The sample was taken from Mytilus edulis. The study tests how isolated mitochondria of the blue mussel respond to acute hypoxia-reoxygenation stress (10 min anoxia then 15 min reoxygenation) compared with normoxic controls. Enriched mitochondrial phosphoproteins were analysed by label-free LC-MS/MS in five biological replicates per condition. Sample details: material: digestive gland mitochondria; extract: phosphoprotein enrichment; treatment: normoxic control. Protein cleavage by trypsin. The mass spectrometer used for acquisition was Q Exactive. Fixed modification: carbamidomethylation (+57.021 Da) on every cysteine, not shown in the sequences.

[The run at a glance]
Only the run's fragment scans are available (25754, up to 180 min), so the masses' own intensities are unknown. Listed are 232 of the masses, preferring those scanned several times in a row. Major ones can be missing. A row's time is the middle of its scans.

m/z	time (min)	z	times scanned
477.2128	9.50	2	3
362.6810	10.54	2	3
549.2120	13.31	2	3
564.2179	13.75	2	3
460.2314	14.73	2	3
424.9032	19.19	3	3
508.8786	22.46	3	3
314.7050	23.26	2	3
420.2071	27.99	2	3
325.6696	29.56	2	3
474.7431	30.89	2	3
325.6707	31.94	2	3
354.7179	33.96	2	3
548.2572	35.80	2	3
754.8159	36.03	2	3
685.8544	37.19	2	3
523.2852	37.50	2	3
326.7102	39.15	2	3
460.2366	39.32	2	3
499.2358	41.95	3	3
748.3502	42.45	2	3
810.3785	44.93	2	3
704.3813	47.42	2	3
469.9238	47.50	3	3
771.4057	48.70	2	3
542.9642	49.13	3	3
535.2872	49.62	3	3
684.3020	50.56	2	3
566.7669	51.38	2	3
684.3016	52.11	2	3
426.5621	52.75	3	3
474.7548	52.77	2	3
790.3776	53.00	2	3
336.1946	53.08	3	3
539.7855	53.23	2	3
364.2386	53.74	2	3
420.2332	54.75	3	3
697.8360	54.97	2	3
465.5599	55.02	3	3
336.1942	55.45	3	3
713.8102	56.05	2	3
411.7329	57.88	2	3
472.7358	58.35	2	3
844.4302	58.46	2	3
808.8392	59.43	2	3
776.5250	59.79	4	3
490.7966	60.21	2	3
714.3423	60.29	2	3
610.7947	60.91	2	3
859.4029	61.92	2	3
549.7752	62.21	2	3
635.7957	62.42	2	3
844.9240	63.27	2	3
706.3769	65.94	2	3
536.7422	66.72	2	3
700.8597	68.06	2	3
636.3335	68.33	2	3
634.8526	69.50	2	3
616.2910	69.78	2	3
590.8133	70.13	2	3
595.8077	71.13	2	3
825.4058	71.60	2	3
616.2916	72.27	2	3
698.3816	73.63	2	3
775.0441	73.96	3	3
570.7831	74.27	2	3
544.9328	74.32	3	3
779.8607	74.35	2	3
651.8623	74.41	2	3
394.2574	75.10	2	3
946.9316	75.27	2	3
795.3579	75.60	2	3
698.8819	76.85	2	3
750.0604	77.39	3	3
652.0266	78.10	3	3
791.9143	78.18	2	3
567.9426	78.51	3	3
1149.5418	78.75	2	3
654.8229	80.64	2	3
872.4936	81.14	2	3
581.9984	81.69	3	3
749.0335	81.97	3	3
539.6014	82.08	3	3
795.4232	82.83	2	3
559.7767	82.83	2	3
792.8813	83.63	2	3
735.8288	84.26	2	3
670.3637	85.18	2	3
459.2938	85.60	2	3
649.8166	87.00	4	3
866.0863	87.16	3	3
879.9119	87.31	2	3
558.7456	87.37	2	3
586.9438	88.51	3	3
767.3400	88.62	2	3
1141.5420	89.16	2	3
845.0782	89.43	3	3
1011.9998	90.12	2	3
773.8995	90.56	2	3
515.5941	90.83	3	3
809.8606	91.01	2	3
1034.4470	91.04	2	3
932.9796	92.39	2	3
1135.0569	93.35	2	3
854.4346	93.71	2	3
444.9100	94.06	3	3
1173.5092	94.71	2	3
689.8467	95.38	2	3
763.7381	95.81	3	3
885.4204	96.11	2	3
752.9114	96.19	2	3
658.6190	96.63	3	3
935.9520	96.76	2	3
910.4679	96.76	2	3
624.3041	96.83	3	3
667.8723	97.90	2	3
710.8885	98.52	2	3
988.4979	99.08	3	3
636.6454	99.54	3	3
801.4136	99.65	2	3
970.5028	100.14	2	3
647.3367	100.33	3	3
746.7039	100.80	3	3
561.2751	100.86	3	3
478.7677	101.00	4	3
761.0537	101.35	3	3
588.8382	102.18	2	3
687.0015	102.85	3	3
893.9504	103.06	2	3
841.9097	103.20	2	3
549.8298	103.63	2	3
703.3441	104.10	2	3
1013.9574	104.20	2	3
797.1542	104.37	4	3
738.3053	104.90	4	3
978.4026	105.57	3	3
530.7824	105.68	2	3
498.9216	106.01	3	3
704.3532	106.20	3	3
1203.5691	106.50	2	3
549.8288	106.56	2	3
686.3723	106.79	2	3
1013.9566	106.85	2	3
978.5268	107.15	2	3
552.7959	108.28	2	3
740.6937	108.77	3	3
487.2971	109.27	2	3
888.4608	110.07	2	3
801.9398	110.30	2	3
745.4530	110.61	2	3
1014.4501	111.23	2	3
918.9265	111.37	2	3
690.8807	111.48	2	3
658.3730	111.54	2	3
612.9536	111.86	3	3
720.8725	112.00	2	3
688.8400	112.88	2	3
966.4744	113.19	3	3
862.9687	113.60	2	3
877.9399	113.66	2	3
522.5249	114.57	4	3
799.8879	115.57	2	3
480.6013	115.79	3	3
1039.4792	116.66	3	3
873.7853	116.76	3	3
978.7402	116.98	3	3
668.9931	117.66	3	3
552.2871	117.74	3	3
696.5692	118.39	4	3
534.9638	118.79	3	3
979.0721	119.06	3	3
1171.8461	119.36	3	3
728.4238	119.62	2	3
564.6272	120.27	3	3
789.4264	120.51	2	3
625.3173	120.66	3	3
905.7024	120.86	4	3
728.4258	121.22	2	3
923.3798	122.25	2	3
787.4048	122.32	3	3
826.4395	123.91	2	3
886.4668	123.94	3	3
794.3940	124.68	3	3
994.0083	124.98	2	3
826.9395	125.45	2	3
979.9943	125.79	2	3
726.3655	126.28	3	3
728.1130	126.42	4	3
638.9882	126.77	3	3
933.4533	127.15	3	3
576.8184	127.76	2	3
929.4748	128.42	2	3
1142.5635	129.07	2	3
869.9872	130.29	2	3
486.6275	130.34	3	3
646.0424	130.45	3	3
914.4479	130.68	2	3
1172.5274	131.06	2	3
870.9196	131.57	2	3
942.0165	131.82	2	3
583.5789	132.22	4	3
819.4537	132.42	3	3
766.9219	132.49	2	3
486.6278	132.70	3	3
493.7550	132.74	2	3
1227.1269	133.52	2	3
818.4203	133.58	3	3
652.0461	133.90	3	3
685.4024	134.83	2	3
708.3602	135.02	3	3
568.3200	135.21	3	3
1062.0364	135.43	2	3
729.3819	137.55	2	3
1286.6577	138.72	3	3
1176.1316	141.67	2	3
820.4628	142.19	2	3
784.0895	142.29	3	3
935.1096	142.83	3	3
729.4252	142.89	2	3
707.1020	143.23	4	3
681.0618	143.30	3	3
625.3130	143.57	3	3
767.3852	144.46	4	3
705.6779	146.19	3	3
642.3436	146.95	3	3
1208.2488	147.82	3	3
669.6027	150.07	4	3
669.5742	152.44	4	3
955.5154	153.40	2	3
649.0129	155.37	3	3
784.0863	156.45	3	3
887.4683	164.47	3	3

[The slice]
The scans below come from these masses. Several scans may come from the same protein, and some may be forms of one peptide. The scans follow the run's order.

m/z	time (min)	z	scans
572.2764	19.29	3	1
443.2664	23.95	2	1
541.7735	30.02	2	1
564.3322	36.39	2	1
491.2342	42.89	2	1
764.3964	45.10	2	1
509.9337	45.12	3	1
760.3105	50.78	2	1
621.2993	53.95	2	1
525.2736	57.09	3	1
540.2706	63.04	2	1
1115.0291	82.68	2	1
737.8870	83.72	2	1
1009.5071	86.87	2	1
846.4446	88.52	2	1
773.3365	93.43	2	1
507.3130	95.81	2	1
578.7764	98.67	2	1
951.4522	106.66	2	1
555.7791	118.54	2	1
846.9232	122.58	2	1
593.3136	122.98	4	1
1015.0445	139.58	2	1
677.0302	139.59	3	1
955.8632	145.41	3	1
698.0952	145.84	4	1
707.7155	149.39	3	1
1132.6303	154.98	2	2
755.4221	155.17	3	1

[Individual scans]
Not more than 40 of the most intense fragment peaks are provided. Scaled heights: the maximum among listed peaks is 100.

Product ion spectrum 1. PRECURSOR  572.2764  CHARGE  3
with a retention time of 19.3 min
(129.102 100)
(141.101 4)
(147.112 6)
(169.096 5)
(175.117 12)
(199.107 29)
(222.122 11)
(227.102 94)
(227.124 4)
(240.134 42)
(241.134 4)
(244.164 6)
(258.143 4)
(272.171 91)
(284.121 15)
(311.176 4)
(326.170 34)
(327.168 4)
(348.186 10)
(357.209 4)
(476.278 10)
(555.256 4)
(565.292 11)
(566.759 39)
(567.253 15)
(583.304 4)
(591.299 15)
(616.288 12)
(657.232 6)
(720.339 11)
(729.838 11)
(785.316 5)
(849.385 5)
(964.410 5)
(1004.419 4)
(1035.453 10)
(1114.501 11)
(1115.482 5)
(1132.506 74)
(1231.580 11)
Peak annotations: 147.112 -> y1, 348.186 -> y3, 476.278 -> y4, 591.299 -> y5, 720.339 -> y6, 849.385 -> y7, 964.410 -> y8, 1035.453 -> y9, 1132.506 -> y10, 566.759 -> y10(2+), 1231.580 -> y11, 616.288 -> y11(2+), 258.143 -> b2, 583.304 -> b5, 129.102 -> y1-18, 1114.501 -> y10-18, 1115.482 -> y10-17, 240.134 -> b2-18, 169.096 -> b3-18(2+), 565.292 -> b5-18, 284.121 -> internal PAD, 326.170 -> internal PEV, 657.232 -> internal PADEED
Best hit: EKPEVPADEEDKSNK [very high, 99%]
From: Hypoxia up-regulated protein 1 (MEDL_67483, A0A8S3VM98)

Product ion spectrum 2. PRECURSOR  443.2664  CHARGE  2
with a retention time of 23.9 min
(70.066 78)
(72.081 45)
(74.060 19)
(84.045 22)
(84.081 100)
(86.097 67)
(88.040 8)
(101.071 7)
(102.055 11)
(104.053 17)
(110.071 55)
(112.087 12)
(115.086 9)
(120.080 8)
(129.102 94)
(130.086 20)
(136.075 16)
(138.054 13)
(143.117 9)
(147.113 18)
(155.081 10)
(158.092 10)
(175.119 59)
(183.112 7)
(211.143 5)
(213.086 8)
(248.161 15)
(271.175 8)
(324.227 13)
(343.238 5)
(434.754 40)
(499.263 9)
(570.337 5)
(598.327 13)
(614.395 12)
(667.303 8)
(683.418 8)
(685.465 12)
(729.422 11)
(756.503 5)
Peak annotations: 175.119 -> y1, 614.395 -> y5, 729.422 -> y6, 499.263 -> b4, 598.327 -> b5, 158.092 -> y1-17, 271.175 -> y2-17, 570.337 -> a5, 434.754 -> parent-17(2+), 72.081 -> immonium V, 86.097 -> immonium L/I, 88.040 -> immonium D, 112.087 -> immonium R-17
Best hit: RDNIVLR [very high, 99%]
From: HUGT (MEDL_42538, A0A8S3T7P7)

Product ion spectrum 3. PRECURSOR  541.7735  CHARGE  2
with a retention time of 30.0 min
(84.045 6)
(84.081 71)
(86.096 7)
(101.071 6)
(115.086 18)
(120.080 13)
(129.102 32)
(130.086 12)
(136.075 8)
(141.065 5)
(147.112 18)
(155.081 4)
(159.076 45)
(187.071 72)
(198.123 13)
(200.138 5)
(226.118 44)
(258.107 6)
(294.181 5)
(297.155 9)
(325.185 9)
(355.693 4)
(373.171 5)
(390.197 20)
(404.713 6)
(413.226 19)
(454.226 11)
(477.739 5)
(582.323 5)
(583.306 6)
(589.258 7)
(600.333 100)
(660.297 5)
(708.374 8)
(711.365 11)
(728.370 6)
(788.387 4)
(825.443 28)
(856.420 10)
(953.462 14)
Peak annotations: none
Best hit: no peptide assigned

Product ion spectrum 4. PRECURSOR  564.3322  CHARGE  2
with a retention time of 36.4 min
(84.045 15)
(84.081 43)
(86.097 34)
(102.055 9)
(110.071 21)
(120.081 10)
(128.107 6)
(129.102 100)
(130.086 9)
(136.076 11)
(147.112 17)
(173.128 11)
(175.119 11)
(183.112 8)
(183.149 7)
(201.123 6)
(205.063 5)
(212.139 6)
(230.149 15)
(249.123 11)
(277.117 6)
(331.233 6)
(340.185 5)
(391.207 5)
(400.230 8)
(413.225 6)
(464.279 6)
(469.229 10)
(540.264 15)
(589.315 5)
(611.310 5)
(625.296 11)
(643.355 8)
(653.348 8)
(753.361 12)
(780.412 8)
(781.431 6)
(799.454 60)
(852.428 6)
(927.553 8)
Peak annotations: 147.112 -> y1, 331.233 -> y3, 589.315 -> y5, 799.454 -> y7, 400.230 -> y7(2+), 927.553 -> y8, 464.279 -> y8(2+), 201.123 -> b2, 129.102 -> y1-18, 130.086 -> y1-17, 183.112 -> b2-18, 780.412 -> b7-17, 173.128 -> a2, 340.185 -> internal PIE, 469.229 -> internal PIEE, 540.264 -> internal PIEEA, 653.348 -> internal PIEEAL, 84.045 -> immonium E-18, 84.081 -> immonium K-17, 86.097 -> immonium L/I, 102.055 -> immonium E
Best hit: VTKPIEEALK [high, 90%]
From: Hypoxia up-regulated protein 1 (MEDL_67483, A0A8S3VM98)

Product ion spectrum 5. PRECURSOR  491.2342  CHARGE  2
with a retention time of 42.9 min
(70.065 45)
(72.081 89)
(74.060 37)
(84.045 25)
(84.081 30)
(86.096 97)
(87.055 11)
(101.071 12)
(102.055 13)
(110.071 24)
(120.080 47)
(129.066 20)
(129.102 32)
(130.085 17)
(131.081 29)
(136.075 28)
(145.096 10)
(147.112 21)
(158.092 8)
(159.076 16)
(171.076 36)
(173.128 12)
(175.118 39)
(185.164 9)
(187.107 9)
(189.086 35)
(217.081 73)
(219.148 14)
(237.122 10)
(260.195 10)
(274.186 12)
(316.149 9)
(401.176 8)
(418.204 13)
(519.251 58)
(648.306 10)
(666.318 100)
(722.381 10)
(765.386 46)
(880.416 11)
Peak annotations: 175.118 -> y1, 418.204 -> y3, 519.251 -> y4, 666.318 -> y5, 765.386 -> y6, 880.416 -> y7, 217.081 -> b2, 316.149 -> b3, 158.092 -> y1-17, 401.176 -> y3-17, 648.306 -> y5-18, 74.060 -> a1, 189.086 -> a2, 72.081 -> immonium V, 84.045 -> immonium E-18, 87.055 -> immonium N, 102.055 -> immonium E, 120.080 -> immonium F
Best hit: TDVFTNER [very high, 99%]
From: Hypoxia up-regulated protein 1 (MEDL_67483, A0A8S3VM98)

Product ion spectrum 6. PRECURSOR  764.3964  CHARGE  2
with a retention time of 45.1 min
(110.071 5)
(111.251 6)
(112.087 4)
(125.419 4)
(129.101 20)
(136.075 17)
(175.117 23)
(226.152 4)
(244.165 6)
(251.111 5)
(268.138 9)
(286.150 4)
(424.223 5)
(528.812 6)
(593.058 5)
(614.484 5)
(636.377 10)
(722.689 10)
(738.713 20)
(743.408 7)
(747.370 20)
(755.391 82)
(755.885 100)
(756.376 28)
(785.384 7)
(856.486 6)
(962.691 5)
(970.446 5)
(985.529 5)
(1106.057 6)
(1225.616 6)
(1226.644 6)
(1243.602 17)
Peak annotations: 175.117 -> y1, 743.408 -> y6, 856.486 -> y7, 985.529 -> y8, 1243.602 -> y10, 785.384 -> b6, 1225.616 -> b10, 286.150 -> y2-17, 268.138 -> b2-17, 755.391 -> parent-18(2+), 755.885 -> parent-17(2+), 112.087 -> immonium R-17
Best hit: QREEEIQAQLQR [high, 90%]
From: Armadillo repeat-containing protein 3 (MEDL_57363, A0A8S3UNT4)

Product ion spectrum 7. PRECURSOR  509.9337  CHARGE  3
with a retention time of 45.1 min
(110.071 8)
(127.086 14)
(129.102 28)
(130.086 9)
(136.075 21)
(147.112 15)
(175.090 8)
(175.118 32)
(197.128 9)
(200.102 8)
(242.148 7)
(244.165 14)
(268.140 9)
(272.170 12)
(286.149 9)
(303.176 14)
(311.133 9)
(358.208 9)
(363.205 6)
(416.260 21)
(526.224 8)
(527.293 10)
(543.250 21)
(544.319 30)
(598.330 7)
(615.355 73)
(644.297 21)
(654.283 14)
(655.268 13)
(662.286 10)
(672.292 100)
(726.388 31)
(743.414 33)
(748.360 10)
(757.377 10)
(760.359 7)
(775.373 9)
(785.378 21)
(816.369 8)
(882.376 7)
The same neutral mass as scan 6, at another charge and at about the same time. Recurring here: that scan's b6, y1 and y6.
Peak annotations: 175.118 -> y1, 303.176 -> y2, 416.260 -> y3, 544.319 -> y4, 615.355 -> y5, 743.414 -> y6, 543.250 -> b4, 672.292 -> b5, 785.378 -> b6, 286.149 -> y2-17, 527.293 -> y4-17, 598.330 -> y5-17, 726.388 -> y6-17, 268.140 -> b2-17, 526.224 -> b4-17, 654.283 -> b5-18, 655.268 -> b5-17, 644.297 -> a5, 757.377 -> a6, 200.102 -> internal QA, 242.148 -> internal IQ
Best hit: QREEEIQAQLQR [very high, 99%]
From: Armadillo repeat-containing protein 3 (MEDL_57363, A0A8S3UNT4)

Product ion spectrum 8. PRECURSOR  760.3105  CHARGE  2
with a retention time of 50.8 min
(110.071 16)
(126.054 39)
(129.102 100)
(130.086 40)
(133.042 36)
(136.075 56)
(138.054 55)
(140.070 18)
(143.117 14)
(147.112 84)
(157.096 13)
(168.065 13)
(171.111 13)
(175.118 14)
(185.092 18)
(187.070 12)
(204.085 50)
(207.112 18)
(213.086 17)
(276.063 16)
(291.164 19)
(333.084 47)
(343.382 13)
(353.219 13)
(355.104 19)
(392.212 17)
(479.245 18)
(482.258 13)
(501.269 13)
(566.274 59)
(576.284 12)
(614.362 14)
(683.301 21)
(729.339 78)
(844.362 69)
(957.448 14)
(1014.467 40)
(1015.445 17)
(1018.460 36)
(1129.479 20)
Peak annotations: 147.112 -> y1, 291.164 -> y3, 392.212 -> y4, 479.245 -> y5, 566.274 -> y6, 729.339 -> y7, 844.362 -> y8, 957.448 -> y9, 1014.467 -> y10, 129.102 -> y1-18, 130.086 -> y1-17, 213.086 -> b2-18, 143.117 -> internal GL-28, 171.111 -> internal GL, 276.063 -> internal CD, 333.084 -> internal CDG, 133.042 -> immonium C(cam), 136.075 -> immonium Y
Best hit: ETCDGLDYSSTGSK [very high, 99%]
From: Uncharacterized protein (MEDL_25531, A0A8S3S3Y8)

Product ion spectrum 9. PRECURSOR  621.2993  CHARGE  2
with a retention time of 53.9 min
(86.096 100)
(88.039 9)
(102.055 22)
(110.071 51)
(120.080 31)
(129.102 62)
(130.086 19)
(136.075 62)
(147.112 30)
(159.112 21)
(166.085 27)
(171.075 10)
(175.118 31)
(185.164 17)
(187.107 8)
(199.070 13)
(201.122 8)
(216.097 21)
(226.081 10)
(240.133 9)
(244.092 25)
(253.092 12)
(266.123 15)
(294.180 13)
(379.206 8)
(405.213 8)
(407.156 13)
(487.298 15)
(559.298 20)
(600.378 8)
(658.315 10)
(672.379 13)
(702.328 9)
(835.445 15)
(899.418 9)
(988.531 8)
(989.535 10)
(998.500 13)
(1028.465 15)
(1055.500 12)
Peak annotations: 147.112 -> y1, 294.180 -> y2, 559.298 -> y4, 672.379 -> y5, 835.445 -> y6, 998.500 -> y7, 244.092 -> b2, 407.156 -> b3, 129.102 -> y1-18, 130.086 -> y1-17, 405.213 -> y3-17, 226.081 -> b2-18, 216.097 -> a2, 266.123 -> internal HQ, 379.206 -> internal LHQ, 86.096 -> immonium L/I, 102.055 -> immonium E, 110.071 -> immonium H, 120.080 -> immonium F, 136.075 -> immonium Y
Best hit: NEYYLHQFK [very high, 99%]
From: SLC3A1 (MEDL_23333, A0A8S3RII7)

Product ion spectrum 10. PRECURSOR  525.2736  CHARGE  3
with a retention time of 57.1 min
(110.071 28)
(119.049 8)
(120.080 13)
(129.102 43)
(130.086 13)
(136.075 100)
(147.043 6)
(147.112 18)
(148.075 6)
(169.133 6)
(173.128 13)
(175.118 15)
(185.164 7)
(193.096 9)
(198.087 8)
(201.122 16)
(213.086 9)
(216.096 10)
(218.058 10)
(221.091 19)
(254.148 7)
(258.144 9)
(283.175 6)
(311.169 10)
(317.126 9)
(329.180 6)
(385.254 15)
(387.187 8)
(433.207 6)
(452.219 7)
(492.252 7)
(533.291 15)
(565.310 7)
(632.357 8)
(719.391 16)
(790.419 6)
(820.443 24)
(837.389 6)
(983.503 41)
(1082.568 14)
Peak annotations: 147.112 -> y1, 533.291 -> y4, 632.357 -> y5, 719.391 -> y6, 820.443 -> y7, 983.503 -> y8, 1082.568 -> y9, 221.091 -> b2, 129.102 -> y1-18, 130.086 -> y1-17, 258.144 -> y2-18, 387.187 -> y3-18, 193.096 -> a2, 173.128 -> internal SL-28, 198.087 -> internal GAS-18, 201.122 -> internal SL, 216.096 -> internal GAS, 329.180 -> internal GASL, 136.075 -> immonium Y
Best hit: YGASLVYTSVKEEK [very high, 99%]
From: Dynein light intermediate chain (MEDL_25344, A0A8S3RSU2)

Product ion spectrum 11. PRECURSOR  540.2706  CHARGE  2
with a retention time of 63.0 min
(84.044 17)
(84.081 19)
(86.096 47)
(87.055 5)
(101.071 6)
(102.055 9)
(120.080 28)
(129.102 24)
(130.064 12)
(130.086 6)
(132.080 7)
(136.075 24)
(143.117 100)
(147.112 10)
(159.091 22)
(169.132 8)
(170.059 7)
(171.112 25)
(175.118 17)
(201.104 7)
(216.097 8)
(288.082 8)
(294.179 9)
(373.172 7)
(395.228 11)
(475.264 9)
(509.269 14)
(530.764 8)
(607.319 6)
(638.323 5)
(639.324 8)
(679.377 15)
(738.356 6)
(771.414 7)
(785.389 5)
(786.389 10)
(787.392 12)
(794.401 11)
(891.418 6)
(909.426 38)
Peak annotations: 147.112 -> y1, 294.179 -> y2, 395.228 -> y3, 509.269 -> y4, 679.377 -> y6, 794.401 -> y7, 909.426 -> y8, 171.112 -> b2, 129.102 -> y1-18, 130.086 -> y1-17, 891.418 -> y8-18, 143.117 -> a2, 216.097 -> internal NT, 288.082 -> internal DDG, 84.081 -> immonium K-17, 86.096 -> immonium L/I, 87.055 -> immonium N, 120.080 -> immonium F
Best hit: AVDDGINTFK [very high, 99%]
From: T-complex protein 1 subunit theta (MEDL_22322, A0A8S3RFK0)

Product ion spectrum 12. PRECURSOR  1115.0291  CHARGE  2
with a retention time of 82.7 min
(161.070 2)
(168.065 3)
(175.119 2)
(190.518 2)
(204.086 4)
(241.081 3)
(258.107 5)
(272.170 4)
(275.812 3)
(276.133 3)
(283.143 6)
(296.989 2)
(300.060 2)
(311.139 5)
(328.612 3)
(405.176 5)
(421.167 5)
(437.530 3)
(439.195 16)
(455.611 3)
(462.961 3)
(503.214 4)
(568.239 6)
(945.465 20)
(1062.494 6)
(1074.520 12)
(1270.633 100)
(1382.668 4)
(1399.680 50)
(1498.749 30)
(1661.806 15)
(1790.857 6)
Peak annotations: 175.119 -> y1, 272.170 -> y2, 945.465 -> y9, 1074.520 -> y10, 1270.633 -> y12, 1399.680 -> y13, 1498.749 -> y14, 1661.806 -> y15, 1790.857 -> y16, 311.139 -> b2, 439.195 -> b3, 568.239 -> b4, 1382.668 -> y13-17, 283.143 -> a2, 258.107 -> internal QE, 276.133 -> internal FQ, 405.176 -> internal FQE
Best hit: YFQEYVEPVEGQTTQSAPR [very high, 99%]
From: Dynein light intermediate chain (MEDL_25344, A0A8S3RSU2)

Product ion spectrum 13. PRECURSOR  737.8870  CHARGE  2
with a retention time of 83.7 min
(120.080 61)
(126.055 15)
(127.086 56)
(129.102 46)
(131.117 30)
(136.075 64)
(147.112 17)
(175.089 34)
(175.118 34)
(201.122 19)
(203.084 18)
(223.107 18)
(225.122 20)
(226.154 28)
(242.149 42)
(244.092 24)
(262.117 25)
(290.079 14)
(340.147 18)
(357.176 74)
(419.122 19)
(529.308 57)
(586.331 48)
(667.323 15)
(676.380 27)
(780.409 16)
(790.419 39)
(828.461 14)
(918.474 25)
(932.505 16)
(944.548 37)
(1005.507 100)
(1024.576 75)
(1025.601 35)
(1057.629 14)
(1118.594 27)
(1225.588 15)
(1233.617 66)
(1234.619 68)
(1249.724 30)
Peak annotations: 175.118 -> y1, 529.308 -> y5, 676.380 -> y6, 790.419 -> y7, 918.474 -> y8, 1005.507 -> y9, 1118.594 -> y10, 1233.617 -> y11, 242.149 -> b2, 357.176 -> b3, 225.122 -> b2-17, 340.147 -> b3-17, 201.122 -> internal IS, 244.092 -> internal QD, 262.117 -> internal NF, 120.080 -> immonium F, 1234.619 -> y11 13C
Best hit: LQDISQNFPSVAR [very high, 99%]
From: HUGT (MEDL_42538, A0A8S3T7P7)

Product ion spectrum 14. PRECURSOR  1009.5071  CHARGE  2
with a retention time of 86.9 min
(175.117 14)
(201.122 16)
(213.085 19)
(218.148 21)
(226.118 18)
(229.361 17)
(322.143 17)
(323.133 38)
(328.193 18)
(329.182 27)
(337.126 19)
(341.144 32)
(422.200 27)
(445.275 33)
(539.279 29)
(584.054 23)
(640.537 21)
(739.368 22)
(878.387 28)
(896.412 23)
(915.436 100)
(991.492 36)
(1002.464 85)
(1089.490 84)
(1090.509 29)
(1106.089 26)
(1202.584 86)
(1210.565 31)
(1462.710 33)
Peak annotations: 218.148 -> y2, 445.275 -> y4, 915.436 -> y8, 1002.464 -> y9, 1089.490 -> y10, 1202.584 -> y11, 1462.710 -> y13, 201.122 -> y2-17, 328.193 -> y3-18, 329.182 -> y3-17, 341.144 -> b4-17, 539.279 -> b6-17
Best hit: QAGTVVLM(+15.99)LSSPEEDVQAK [high, 90%]
From: Armadillo repeat-containing protein 3 (MEDL_57363, A0A8S3UNT4)

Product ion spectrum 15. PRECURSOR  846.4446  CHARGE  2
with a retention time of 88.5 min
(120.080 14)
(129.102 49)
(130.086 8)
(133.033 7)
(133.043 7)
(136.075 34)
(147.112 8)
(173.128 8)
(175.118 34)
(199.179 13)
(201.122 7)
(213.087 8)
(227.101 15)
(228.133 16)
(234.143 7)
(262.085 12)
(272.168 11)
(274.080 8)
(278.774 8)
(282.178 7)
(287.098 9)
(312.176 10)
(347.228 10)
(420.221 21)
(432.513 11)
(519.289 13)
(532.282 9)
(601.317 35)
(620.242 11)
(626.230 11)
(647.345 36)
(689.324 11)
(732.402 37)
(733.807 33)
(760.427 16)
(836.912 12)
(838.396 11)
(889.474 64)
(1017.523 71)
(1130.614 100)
Peak annotations: 175.118 -> y1, 420.221 -> y4, 519.289 -> y5, 647.345 -> y6, 760.427 -> y7, 889.474 -> y8, 1017.523 -> y9, 1130.614 -> y10, 228.133 -> b3, 262.085 -> internal GGM(+15.99)
Best hit: LGGM(+15.99)SVLQEIQVSGTR as its M+1 isotope [very high, 99%]
From: Armadillo repeat-containing protein 3 (MEDL_57363, A0A8S3UNT4)

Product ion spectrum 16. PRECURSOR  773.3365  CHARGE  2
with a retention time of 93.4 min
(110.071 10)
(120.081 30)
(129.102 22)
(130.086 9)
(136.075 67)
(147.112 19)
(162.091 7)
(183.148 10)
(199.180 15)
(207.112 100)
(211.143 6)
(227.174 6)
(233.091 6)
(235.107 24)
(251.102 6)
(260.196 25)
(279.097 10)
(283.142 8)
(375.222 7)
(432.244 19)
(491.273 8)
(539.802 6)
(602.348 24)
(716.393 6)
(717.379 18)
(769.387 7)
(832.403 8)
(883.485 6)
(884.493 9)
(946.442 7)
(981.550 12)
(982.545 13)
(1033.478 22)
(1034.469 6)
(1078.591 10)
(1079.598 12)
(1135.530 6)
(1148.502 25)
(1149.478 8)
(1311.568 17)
Peak annotations: 147.112 -> y1, 260.196 -> y2, 375.222 -> y3, 432.244 -> y4, 602.348 -> y6, 717.379 -> y7, 832.403 -> y8, 946.442 -> y9, 1033.478 -> y10, 1148.502 -> y11, 1311.568 -> y12, 235.107 -> b2, 129.102 -> y1-18, 130.086 -> y1-17, 207.112 -> a2, 251.102 -> internal YD-28, 279.097 -> internal YD, 120.081 -> immonium F, 136.075 -> immonium Y
Best hit: SFYDSNDDGIGDLK [very high, 99%]
From: SLC3A1 (MEDL_23333, A0A8S3RII7)

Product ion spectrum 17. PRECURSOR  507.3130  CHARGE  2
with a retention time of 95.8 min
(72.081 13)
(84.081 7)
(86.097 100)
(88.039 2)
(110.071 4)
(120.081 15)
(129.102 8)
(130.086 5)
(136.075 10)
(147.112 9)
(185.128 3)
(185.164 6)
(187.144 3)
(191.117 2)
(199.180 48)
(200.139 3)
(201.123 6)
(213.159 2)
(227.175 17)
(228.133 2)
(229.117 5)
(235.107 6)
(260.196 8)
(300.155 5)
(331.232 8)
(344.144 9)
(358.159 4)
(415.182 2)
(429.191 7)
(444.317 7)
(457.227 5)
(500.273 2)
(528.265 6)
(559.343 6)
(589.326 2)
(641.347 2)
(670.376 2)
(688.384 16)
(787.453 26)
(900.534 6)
Peak annotations: 147.112 -> y1, 260.196 -> y2, 331.232 -> y3, 444.317 -> y4, 559.343 -> y5, 688.384 -> y6, 787.453 -> y7, 900.534 -> y8, 227.175 -> b2, 129.102 -> y1-18, 130.086 -> y1-17, 670.376 -> y6-18, 199.180 -> a2, 185.128 -> internal IA, 185.164 -> internal LV-28, 201.123 -> internal VE-28, 213.159 -> internal LV, 229.117 -> internal VE, 300.155 -> internal DIA, 344.144 -> internal VED, 358.159 -> internal EDI, 457.227 -> internal LVED, 72.081 -> immonium V, 84.081 -> immonium K-17, 86.097 -> immonium L/I, 88.039 -> immonium D
Best hit: LLVEDIALK [very high, 99%]
From: Hypoxia up-regulated protein 1 (MEDL_67483, A0A8S3VM98)

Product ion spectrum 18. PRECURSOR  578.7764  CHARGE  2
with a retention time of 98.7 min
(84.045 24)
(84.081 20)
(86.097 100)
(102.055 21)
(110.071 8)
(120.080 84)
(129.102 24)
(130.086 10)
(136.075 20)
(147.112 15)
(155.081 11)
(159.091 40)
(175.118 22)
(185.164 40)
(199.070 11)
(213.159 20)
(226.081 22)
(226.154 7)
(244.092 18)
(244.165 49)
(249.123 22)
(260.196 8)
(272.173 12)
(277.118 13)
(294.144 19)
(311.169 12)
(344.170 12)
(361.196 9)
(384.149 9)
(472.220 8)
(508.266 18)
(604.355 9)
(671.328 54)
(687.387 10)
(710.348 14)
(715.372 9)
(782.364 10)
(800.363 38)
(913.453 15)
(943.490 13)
Peak annotations: 175.118 -> y1, 361.196 -> y2, 508.266 -> y3, 671.328 -> y4, 800.363 -> y5, 913.453 -> y6, 244.092 -> b2, 344.170 -> y2-17, 782.364 -> y5-18, 226.081 -> b2-18, 102.055 -> a1, 84.045 -> immonium E-18, 86.097 -> immonium L/I, 120.080 -> immonium F, 136.075 -> immonium Y, 159.091 -> immonium W
Best hit: ENIEYFWR [very high, 99%]
From: HUGT (MEDL_42538, A0A8S3T7P7)

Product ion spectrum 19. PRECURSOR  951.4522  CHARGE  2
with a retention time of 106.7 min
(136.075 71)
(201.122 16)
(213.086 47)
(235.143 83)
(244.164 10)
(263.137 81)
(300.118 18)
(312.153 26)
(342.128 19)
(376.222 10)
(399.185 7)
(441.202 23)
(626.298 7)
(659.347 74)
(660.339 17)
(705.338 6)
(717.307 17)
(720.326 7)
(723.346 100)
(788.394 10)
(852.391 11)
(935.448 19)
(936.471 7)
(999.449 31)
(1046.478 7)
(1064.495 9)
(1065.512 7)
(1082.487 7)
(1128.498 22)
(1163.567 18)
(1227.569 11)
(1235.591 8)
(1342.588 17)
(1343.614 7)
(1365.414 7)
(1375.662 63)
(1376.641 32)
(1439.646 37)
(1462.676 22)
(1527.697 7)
Peak annotations: 626.298 -> y5, 723.346 -> y6, 852.391 -> y7, 999.449 -> y8, 1128.498 -> y9, 1227.569 -> y10, 1342.588 -> y11, 1439.646 -> y12, 720.326 -> y12(2+), 263.137 -> b2, 376.222 -> b3, 659.347 -> y6-64, 788.394 -> y7-64, 1064.495 -> y9-64, 1163.567 -> y10-64, 1462.676 -> y13-64, 235.143 -> a2, 201.122 -> internal LS, 213.086 -> internal PD, 300.118 -> internal SPD, 312.153 -> internal PDV, 399.185 -> internal SPDV, 717.307 -> internal PDVEFE, 136.075 -> immonium Y
Best hit: YVLSPDVEFEPNAM(+15.99)FK [very high, 99%]
From: HUGT (MEDL_42538, A0A8S3T7P7)

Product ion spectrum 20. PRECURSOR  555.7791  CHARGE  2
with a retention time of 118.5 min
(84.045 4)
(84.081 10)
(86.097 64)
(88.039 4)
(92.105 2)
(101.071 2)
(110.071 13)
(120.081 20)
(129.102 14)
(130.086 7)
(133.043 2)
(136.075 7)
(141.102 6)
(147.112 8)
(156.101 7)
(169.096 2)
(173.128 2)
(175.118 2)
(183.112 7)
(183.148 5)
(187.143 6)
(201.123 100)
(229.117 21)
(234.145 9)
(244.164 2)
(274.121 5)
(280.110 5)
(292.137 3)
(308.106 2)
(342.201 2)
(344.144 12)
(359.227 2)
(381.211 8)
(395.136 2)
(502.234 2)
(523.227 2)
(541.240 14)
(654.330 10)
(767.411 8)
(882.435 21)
Peak annotations: 147.112 -> y1, 234.145 -> y2, 381.211 -> y3, 541.240 -> y4, 654.330 -> y5, 767.411 -> y6, 882.435 -> y7, 229.117 -> b2, 344.144 -> b3, 129.102 -> y1-18, 130.086 -> y1-17, 523.227 -> y4-18, 88.039 -> a1, 201.123 -> a2, 274.121 -> internal LC, 280.110 -> internal CF-28, 308.106 -> internal CF, 342.201 -> internal IDL, 395.136 -> internal CFS, 502.234 -> internal DLLC, 84.081 -> immonium K-17, 86.097 -> immonium L/I, 120.081 -> immonium F, 133.043 -> immonium C(cam)
Best hit: DIDLLCFSK [very high, 99%]
From: Uncharacterized protein (MEDL_4880, A0A8S3PZB3)

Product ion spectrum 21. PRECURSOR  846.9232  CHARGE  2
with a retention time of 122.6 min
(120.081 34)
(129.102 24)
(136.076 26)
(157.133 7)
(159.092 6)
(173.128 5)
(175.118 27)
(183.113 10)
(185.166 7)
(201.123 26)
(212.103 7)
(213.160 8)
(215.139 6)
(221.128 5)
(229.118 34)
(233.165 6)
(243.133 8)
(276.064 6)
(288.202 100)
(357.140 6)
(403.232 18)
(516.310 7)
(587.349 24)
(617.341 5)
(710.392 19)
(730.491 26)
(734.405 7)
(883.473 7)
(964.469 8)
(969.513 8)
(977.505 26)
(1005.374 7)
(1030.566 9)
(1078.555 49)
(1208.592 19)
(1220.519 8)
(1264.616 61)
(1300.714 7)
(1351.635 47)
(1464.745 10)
Peak annotations: 175.118 -> y1, 288.202 -> y2, 403.232 -> y3, 516.310 -> y4, 587.349 -> y5, 977.505 -> y8, 1078.555 -> y9, 1264.616 -> y11, 1351.635 -> y12, 1464.745 -> y13, 229.118 -> b2, 201.123 -> a2, 120.081 -> immonium F
Best hit: LDLSGETENFALDIR [very high, 99%]
From: HUGT (MEDL_42538, A0A8S3T7P7)

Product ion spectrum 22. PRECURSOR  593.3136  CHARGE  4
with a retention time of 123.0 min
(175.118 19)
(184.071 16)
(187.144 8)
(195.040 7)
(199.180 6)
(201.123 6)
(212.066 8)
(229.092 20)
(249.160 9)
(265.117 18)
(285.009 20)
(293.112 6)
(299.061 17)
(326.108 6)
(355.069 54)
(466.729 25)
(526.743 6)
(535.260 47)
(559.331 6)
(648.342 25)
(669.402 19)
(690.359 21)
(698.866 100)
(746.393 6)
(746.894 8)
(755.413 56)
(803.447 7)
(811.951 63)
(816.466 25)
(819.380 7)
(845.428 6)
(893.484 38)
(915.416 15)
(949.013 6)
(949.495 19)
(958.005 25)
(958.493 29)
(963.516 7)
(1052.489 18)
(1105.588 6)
Peak annotations: 175.118 -> y1, 559.331 -> y4, 845.428 -> y7, 466.729 -> y8(2+), 535.260 -> y9(2+), 648.342 -> y11(2+), 698.866 -> y12(2+), 755.413 -> y13(2+), 811.951 -> y14(2+), 893.484 -> y15(2+), 958.005 -> y16(2+), 229.092 -> b2, 915.416 -> y8-17, 1052.489 -> y9-17, 526.743 -> y9-17(2+), 690.359 -> y12-17(2+), 746.393 -> y13-18(2+), 746.894 -> y13-17(2+), 803.447 -> y14-17(2+), 949.013 -> y16-18(2+), 949.495 -> y16-17(2+), 212.066 -> b2-17, 326.108 -> b4-17, 265.117 -> internal EY-28, 293.112 -> internal EY
Best hit: NNGGIEYLITLLHSGNDEVRR [high, 90%]
From: Armadillo repeat-containing protein 3 (MEDL_57363, A0A8S3UNT4)

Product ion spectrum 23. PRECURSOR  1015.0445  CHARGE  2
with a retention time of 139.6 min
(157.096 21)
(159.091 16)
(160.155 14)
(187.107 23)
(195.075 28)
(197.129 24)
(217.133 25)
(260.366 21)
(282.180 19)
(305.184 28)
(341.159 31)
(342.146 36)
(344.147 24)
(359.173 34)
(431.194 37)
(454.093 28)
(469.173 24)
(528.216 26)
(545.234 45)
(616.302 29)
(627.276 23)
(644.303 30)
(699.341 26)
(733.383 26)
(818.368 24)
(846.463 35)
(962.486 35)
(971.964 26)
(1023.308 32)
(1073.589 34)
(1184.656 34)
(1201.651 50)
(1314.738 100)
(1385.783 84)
Peak annotations: 305.184 -> y3, 733.383 -> y7, 846.463 -> y8, 1073.589 -> y10, 1201.651 -> y11, 1314.738 -> y12, 1385.783 -> y13, 359.173 -> b3, 545.234 -> b5, 644.303 -> b6, 195.075 -> b2-17, 341.159 -> b3-18, 342.146 -> b3-17, 528.216 -> b5-17, 627.276 -> b6-17, 431.194 -> internal PFAD
Best hit: NPFADVALQNLLNSNLSAK [very high, 99%]
From: Armadillo repeat-containing protein 3 (MEDL_57363, A0A8S3UNT4)

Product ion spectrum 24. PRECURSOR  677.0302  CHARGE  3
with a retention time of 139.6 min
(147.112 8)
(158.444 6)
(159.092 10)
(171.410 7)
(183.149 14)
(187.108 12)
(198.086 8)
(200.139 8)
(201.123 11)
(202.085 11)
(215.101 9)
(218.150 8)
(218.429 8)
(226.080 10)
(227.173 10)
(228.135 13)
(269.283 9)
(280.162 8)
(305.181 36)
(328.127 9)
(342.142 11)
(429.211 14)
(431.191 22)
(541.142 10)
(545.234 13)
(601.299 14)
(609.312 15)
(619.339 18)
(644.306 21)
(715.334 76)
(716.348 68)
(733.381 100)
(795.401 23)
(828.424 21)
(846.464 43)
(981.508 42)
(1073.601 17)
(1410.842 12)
The same neutral mass as scan 23, at another charge and at about the same time. The peaks in common include scan 23's b5, b6, y3, y7, y8 and y10.
Peak annotations: 147.112 -> y1, 218.150 -> y2, 305.181 -> y3, 619.339 -> y6, 733.381 -> y7, 846.464 -> y8, 1073.601 -> y10, 545.234 -> b5, 644.306 -> b6, 715.334 -> b7, 828.424 -> b8, 200.139 -> y2-18, 201.123 -> y2-17, 716.348 -> y7-17, 342.142 -> b3-17, 187.108 -> internal DV-28, 215.101 -> internal DV, 227.173 -> internal LL, 228.135 -> internal NL, 429.211 -> internal LNSN, 431.191 -> internal PFAD, 601.299 -> internal PFADVA
Best hit: NPFADVALQNLLNSNLSAK [very high, 99%]
From: Armadillo repeat-containing protein 3 (MEDL_57363, A0A8S3UNT4)

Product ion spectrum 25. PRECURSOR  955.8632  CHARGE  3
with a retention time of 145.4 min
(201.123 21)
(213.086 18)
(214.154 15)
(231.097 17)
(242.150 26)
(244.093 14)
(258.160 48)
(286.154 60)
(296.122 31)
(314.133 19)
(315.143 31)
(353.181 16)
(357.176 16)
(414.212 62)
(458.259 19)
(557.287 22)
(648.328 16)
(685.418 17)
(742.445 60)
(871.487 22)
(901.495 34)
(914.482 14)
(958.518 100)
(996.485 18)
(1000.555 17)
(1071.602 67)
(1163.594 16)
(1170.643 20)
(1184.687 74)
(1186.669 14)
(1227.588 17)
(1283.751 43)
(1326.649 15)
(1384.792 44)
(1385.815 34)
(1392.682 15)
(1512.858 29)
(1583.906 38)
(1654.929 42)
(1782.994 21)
Peak annotations: 685.418 -> y6, 742.445 -> y7, 871.487 -> y8, 958.518 -> y9, 1071.602 -> y10, 1184.687 -> y11, 1283.751 -> y12, 1384.792 -> y13, 1512.858 -> y14, 1583.906 -> y15, 1654.929 -> y16, 1782.994 -> y17, 286.154 -> b2, 414.212 -> b3, 258.160 -> a2, 201.123 -> internal LS, 214.154 -> internal QL-28, 242.150 -> internal QL, 244.093 -> internal QD, 315.143 -> internal WQ, 357.176 -> internal LQD
Best hit: VWQLQDLSLQAAQTVLLSEGPEALKK [very high, 99%]
From: HUGT (MEDL_42538, A0A8S3T7P7)

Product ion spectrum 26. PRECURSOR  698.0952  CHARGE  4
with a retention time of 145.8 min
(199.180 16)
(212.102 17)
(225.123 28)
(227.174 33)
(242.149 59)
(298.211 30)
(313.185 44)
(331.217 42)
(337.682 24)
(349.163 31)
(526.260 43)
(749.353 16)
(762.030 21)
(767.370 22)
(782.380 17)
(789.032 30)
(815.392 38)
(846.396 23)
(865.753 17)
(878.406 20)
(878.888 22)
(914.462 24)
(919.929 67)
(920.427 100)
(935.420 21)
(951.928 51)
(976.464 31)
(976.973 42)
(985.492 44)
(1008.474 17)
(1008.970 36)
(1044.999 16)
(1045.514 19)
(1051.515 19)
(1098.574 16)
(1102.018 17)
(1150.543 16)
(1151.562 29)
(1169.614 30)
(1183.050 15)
Peak annotations: 331.217 -> y2, 337.682 -> y5(2+), 1051.515 -> y8, 526.260 -> y8(2+), 749.353 -> y12(2+), 951.928 -> y15(2+), 1008.474 -> y16(2+), 242.149 -> b2, 313.185 -> b3, 935.420 -> y7-17, 919.929 -> y15-64(2+), 225.123 -> b2-17, 349.163 -> internal PNH, 920.427 -> y15-64(2+) 13C, 1008.970 -> y16(2+) 13C
Best hit: LQALPNHLFEELAM(+15.99)DVYDEVDRR [high, 90%]
From: GIT2 (MEDL_40027, A0A8S3T8K4)
Likely interfering peptide: LLAIAVGTDFTFK/2 at m/z 698.40, with 227.174 -> b2, 298.211 -> b3, 815.392 -> y7, 914.462 -> y8, 985.492 -> y9, 1098.574 -> y10, 1169.614 -> y11

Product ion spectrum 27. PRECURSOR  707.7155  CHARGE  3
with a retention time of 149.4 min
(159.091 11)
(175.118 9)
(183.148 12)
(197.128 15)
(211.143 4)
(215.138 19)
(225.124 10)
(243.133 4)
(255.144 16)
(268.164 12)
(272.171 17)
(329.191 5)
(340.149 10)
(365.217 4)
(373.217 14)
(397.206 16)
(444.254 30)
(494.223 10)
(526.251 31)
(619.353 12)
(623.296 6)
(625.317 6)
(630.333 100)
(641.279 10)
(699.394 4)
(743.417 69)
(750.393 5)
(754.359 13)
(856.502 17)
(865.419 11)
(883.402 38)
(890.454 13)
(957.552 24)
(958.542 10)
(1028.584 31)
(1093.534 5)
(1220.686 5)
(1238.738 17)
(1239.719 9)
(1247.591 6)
Peak annotations: 175.118 -> y1, 272.171 -> y2, 373.217 -> y3, 444.254 -> y4, 630.333 -> y5, 743.417 -> y6, 856.502 -> y7, 957.552 -> y8, 1028.584 -> y9, 243.133 -> b2, 625.317 -> b6, 754.359 -> b7, 883.402 -> b8, 1093.534 -> b10, 255.144 -> y2-17, 225.124 -> b2-18, 340.149 -> b3-18, 494.223 -> b5-18, 215.138 -> a2, 183.148 -> internal PI-28, 211.143 -> internal PI, 268.164 -> internal PGL, 397.206 -> internal PGLE, 526.251 -> internal PGLEE, 159.091 -> immonium W
Best hit: ELDPGLEEPIATLIWATPR [very high, 99%]
From: IST1 homolog (MEDL_60400, A0A8S3USD8)

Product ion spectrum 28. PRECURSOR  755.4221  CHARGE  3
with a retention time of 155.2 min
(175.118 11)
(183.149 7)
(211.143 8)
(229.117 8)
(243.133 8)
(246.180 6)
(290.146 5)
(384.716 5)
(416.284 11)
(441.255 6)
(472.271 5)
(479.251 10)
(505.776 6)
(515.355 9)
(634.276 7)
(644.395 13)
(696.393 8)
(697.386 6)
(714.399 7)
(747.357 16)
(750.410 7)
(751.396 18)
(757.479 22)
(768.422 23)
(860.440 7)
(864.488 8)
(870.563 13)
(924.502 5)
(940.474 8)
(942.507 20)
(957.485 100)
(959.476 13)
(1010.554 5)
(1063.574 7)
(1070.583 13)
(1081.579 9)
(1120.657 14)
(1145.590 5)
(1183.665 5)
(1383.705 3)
Peak annotations: 175.118 -> y1, 290.146 -> y2, 634.276 -> y5, 747.357 -> y6, 860.440 -> y7, 957.485 -> y8, 479.251 -> y8(2+), 1070.583 -> y9, 1183.665 -> y10, 697.386 -> b6, 768.422 -> b7, 1010.554 -> b9, 1081.579 -> b10, 940.474 -> y8-17, 750.410 -> b7-18, 751.396 -> b7-17, 864.488 -> b8-17, 1063.574 -> b10-18, 183.149 -> internal LP-28, 211.143 -> internal LP, 229.117 -> internal LD, 243.133 -> internal IE
Best hit: QLLDLNAIEALLPLLQSEDR [very high, 99%]
From: Armadillo repeat-containing protein 3 (MEDL_57363, A0A8S3UNT4)

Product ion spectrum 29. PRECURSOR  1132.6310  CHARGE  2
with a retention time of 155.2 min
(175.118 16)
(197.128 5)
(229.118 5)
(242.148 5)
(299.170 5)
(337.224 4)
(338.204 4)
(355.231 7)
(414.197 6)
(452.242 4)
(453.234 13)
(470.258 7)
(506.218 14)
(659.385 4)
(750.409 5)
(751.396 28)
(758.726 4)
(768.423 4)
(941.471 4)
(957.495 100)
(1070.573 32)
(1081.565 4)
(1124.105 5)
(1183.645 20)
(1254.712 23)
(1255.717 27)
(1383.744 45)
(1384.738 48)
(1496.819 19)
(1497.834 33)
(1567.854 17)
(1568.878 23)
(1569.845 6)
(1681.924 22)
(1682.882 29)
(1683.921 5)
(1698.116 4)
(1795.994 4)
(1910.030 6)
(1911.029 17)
The same neutral mass as scan 28, in a different charge state and at about the same time. Recurring here: that scan's b7, b10, y1, y8, y9 and y10.
Peak annotations: 175.118 -> y1, 506.218 -> y4, 957.495 -> y8, 1070.573 -> y9, 1183.645 -> y10, 1254.712 -> y11, 1383.744 -> y12, 1496.819 -> y13, 1567.854 -> y14, 1681.924 -> y15, 1910.030 -> y17, 242.148 -> b2, 355.231 -> b3, 470.258 -> b4, 768.423 -> b7, 1081.565 -> b10, 337.224 -> b3-18, 338.204 -> b3-17, 452.242 -> b4-18, 453.234 -> b4-17, 750.409 -> b7-18, 751.396 -> b7-17, 1124.105 -> parent-17(2+), 229.118 -> internal LD, 299.170 -> internal LNA, 414.197 -> internal DLNA, 1255.717 -> y11 13C, 1384.738 -> y12 13C, 1497.834 -> y13 13C
Best hit: QLLDLNAIEALLPLLQSEDR [very high, 99%]
From: Armadillo repeat-containing protein 3 (MEDL_57363, A0A8S3UNT4)

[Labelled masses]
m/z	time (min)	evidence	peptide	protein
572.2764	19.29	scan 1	EKPEVPADEEDKSNK	Hypoxia up-regulated protein 1 (A0A8S3VM98)
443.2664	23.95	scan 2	RDNIVLR	HUGT (A0A8S3T7P7)
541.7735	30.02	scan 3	not assigned	-
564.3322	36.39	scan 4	VTKPIEEALK	Hypoxia up-regulated protein 1 (A0A8S3VM98)
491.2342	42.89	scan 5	TDVFTNER	Hypoxia up-regulated protein 1 (A0A8S3VM98)
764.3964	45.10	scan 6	QREEEIQAQLQR	Armadillo repeat-containing protein 3 (A0A8S3UNT4)
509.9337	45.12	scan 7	QREEEIQAQLQR	Armadillo repeat-containing protein 3 (A0A8S3UNT4)
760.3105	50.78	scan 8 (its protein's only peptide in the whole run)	ETCDGLDYSSTGSK	Uncharacterized protein (A0A8S3S3Y8) (rests on one peptide)
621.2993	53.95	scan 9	NEYYLHQFK	SLC3A1 (A0A8S3RII7)
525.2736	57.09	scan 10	YGASLVYTSVKEEK	Dynein light intermediate chain (A0A8S3RSU2)
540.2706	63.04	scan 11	AVDDGINTFK	T-complex protein 1 subunit theta (A0A8S3RFK0)
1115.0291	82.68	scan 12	YFQEYVEPVEGQTTQSAPR	Dynein light intermediate chain (A0A8S3RSU2)
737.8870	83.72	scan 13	LQDISQNFPSVAR	HUGT (A0A8S3T7P7)
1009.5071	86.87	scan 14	QAGTVVLM(+15.99)LSSPEEDVQAK	Armadillo repeat-containing protein 3 (A0A8S3UNT4)
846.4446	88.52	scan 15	LGGM(+15.99)SVLQEIQVSGTR as its M+1 isotope	Armadillo repeat-containing protein 3 (A0A8S3UNT4)
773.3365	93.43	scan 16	SFYDSNDDGIGDLK	SLC3A1 (A0A8S3RII7)
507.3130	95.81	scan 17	LLVEDIALK	Hypoxia up-regulated protein 1 (A0A8S3VM98)
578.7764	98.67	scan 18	ENIEYFWR	HUGT (A0A8S3T7P7)
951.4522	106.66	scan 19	YVLSPDVEFEPNAM(+15.99)FK	HUGT (A0A8S3T7P7)
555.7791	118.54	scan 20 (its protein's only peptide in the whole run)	DIDLLCFSK	Uncharacterized protein (A0A8S3PZB3) (rests on one peptide)
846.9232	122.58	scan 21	LDLSGETENFALDIR	HUGT (A0A8S3T7P7)
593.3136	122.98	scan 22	NNGGIEYLITLLHSGNDEVRR	Armadillo repeat-containing protein 3 (A0A8S3UNT4)
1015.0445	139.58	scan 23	NPFADVALQNLLNSNLSAK	Armadillo repeat-containing protein 3 (A0A8S3UNT4)
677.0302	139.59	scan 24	NPFADVALQNLLNSNLSAK	Armadillo repeat-containing protein 3 (A0A8S3UNT4)
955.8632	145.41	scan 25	VWQLQDLSLQAAQTVLLSEGPEALKK	HUGT (A0A8S3T7P7)
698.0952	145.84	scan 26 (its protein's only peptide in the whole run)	LQALPNHLFEELAM(+15.99)DVYDEVDRR	GIT2 (A0A8S3T8K4) (rests on one peptide)
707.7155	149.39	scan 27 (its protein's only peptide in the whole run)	ELDPGLEEPIATLIWATPR	IST1 homolog (A0A8S3USD8) (rests on one peptide)
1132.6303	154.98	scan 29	QLLDLNAIEALLPLLQSEDR	Armadillo repeat-containing protein 3 (A0A8S3UNT4)
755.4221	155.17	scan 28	QLLDLNAIEALLPLLQSEDR	Armadillo repeat-containing protein 3 (A0A8S3UNT4)

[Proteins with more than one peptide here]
- Scans 1, 4, 5 and 17: 4 peptides of Hypoxia up-regulated protein 1 (MEDL_67483, A0A8S3VM98). These scans cover residues 261-268, 323-332, 529-543 and 793-801 of its 913 residues.
- Scans 2, 13, 18, 19, 21 and 25: 6 peptides of HUGT (MEDL_42538, A0A8S3T7P7). These scans cover residues 22-29, 275-313, 395-409, 700-706 and 986-1001 of its 1215 residues.
- Scans 6, 7, 14, 15, 22, 23, 24, 28 and 29: 6 peptides of Armadillo repeat-containing protein 3 (MEDL_57363, A0A8S3UNT4). These scans cover residues 44-62, 80-99, 537-557, 579-594, 596-614 and 723-734 of its 930 residues.
- Scans 9 and 16: 2 peptides of SLC3A1 (MEDL_23333, A0A8S3RII7). These scans cover residues 119-132 and 252-260 of its 623 residues.
- Scans 10 and 12: 2 peptides of Dynein light intermediate chain (MEDL_25344, A0A8S3RSU2). These scans cover residues 171-189 and 262-275 of its 485 residues.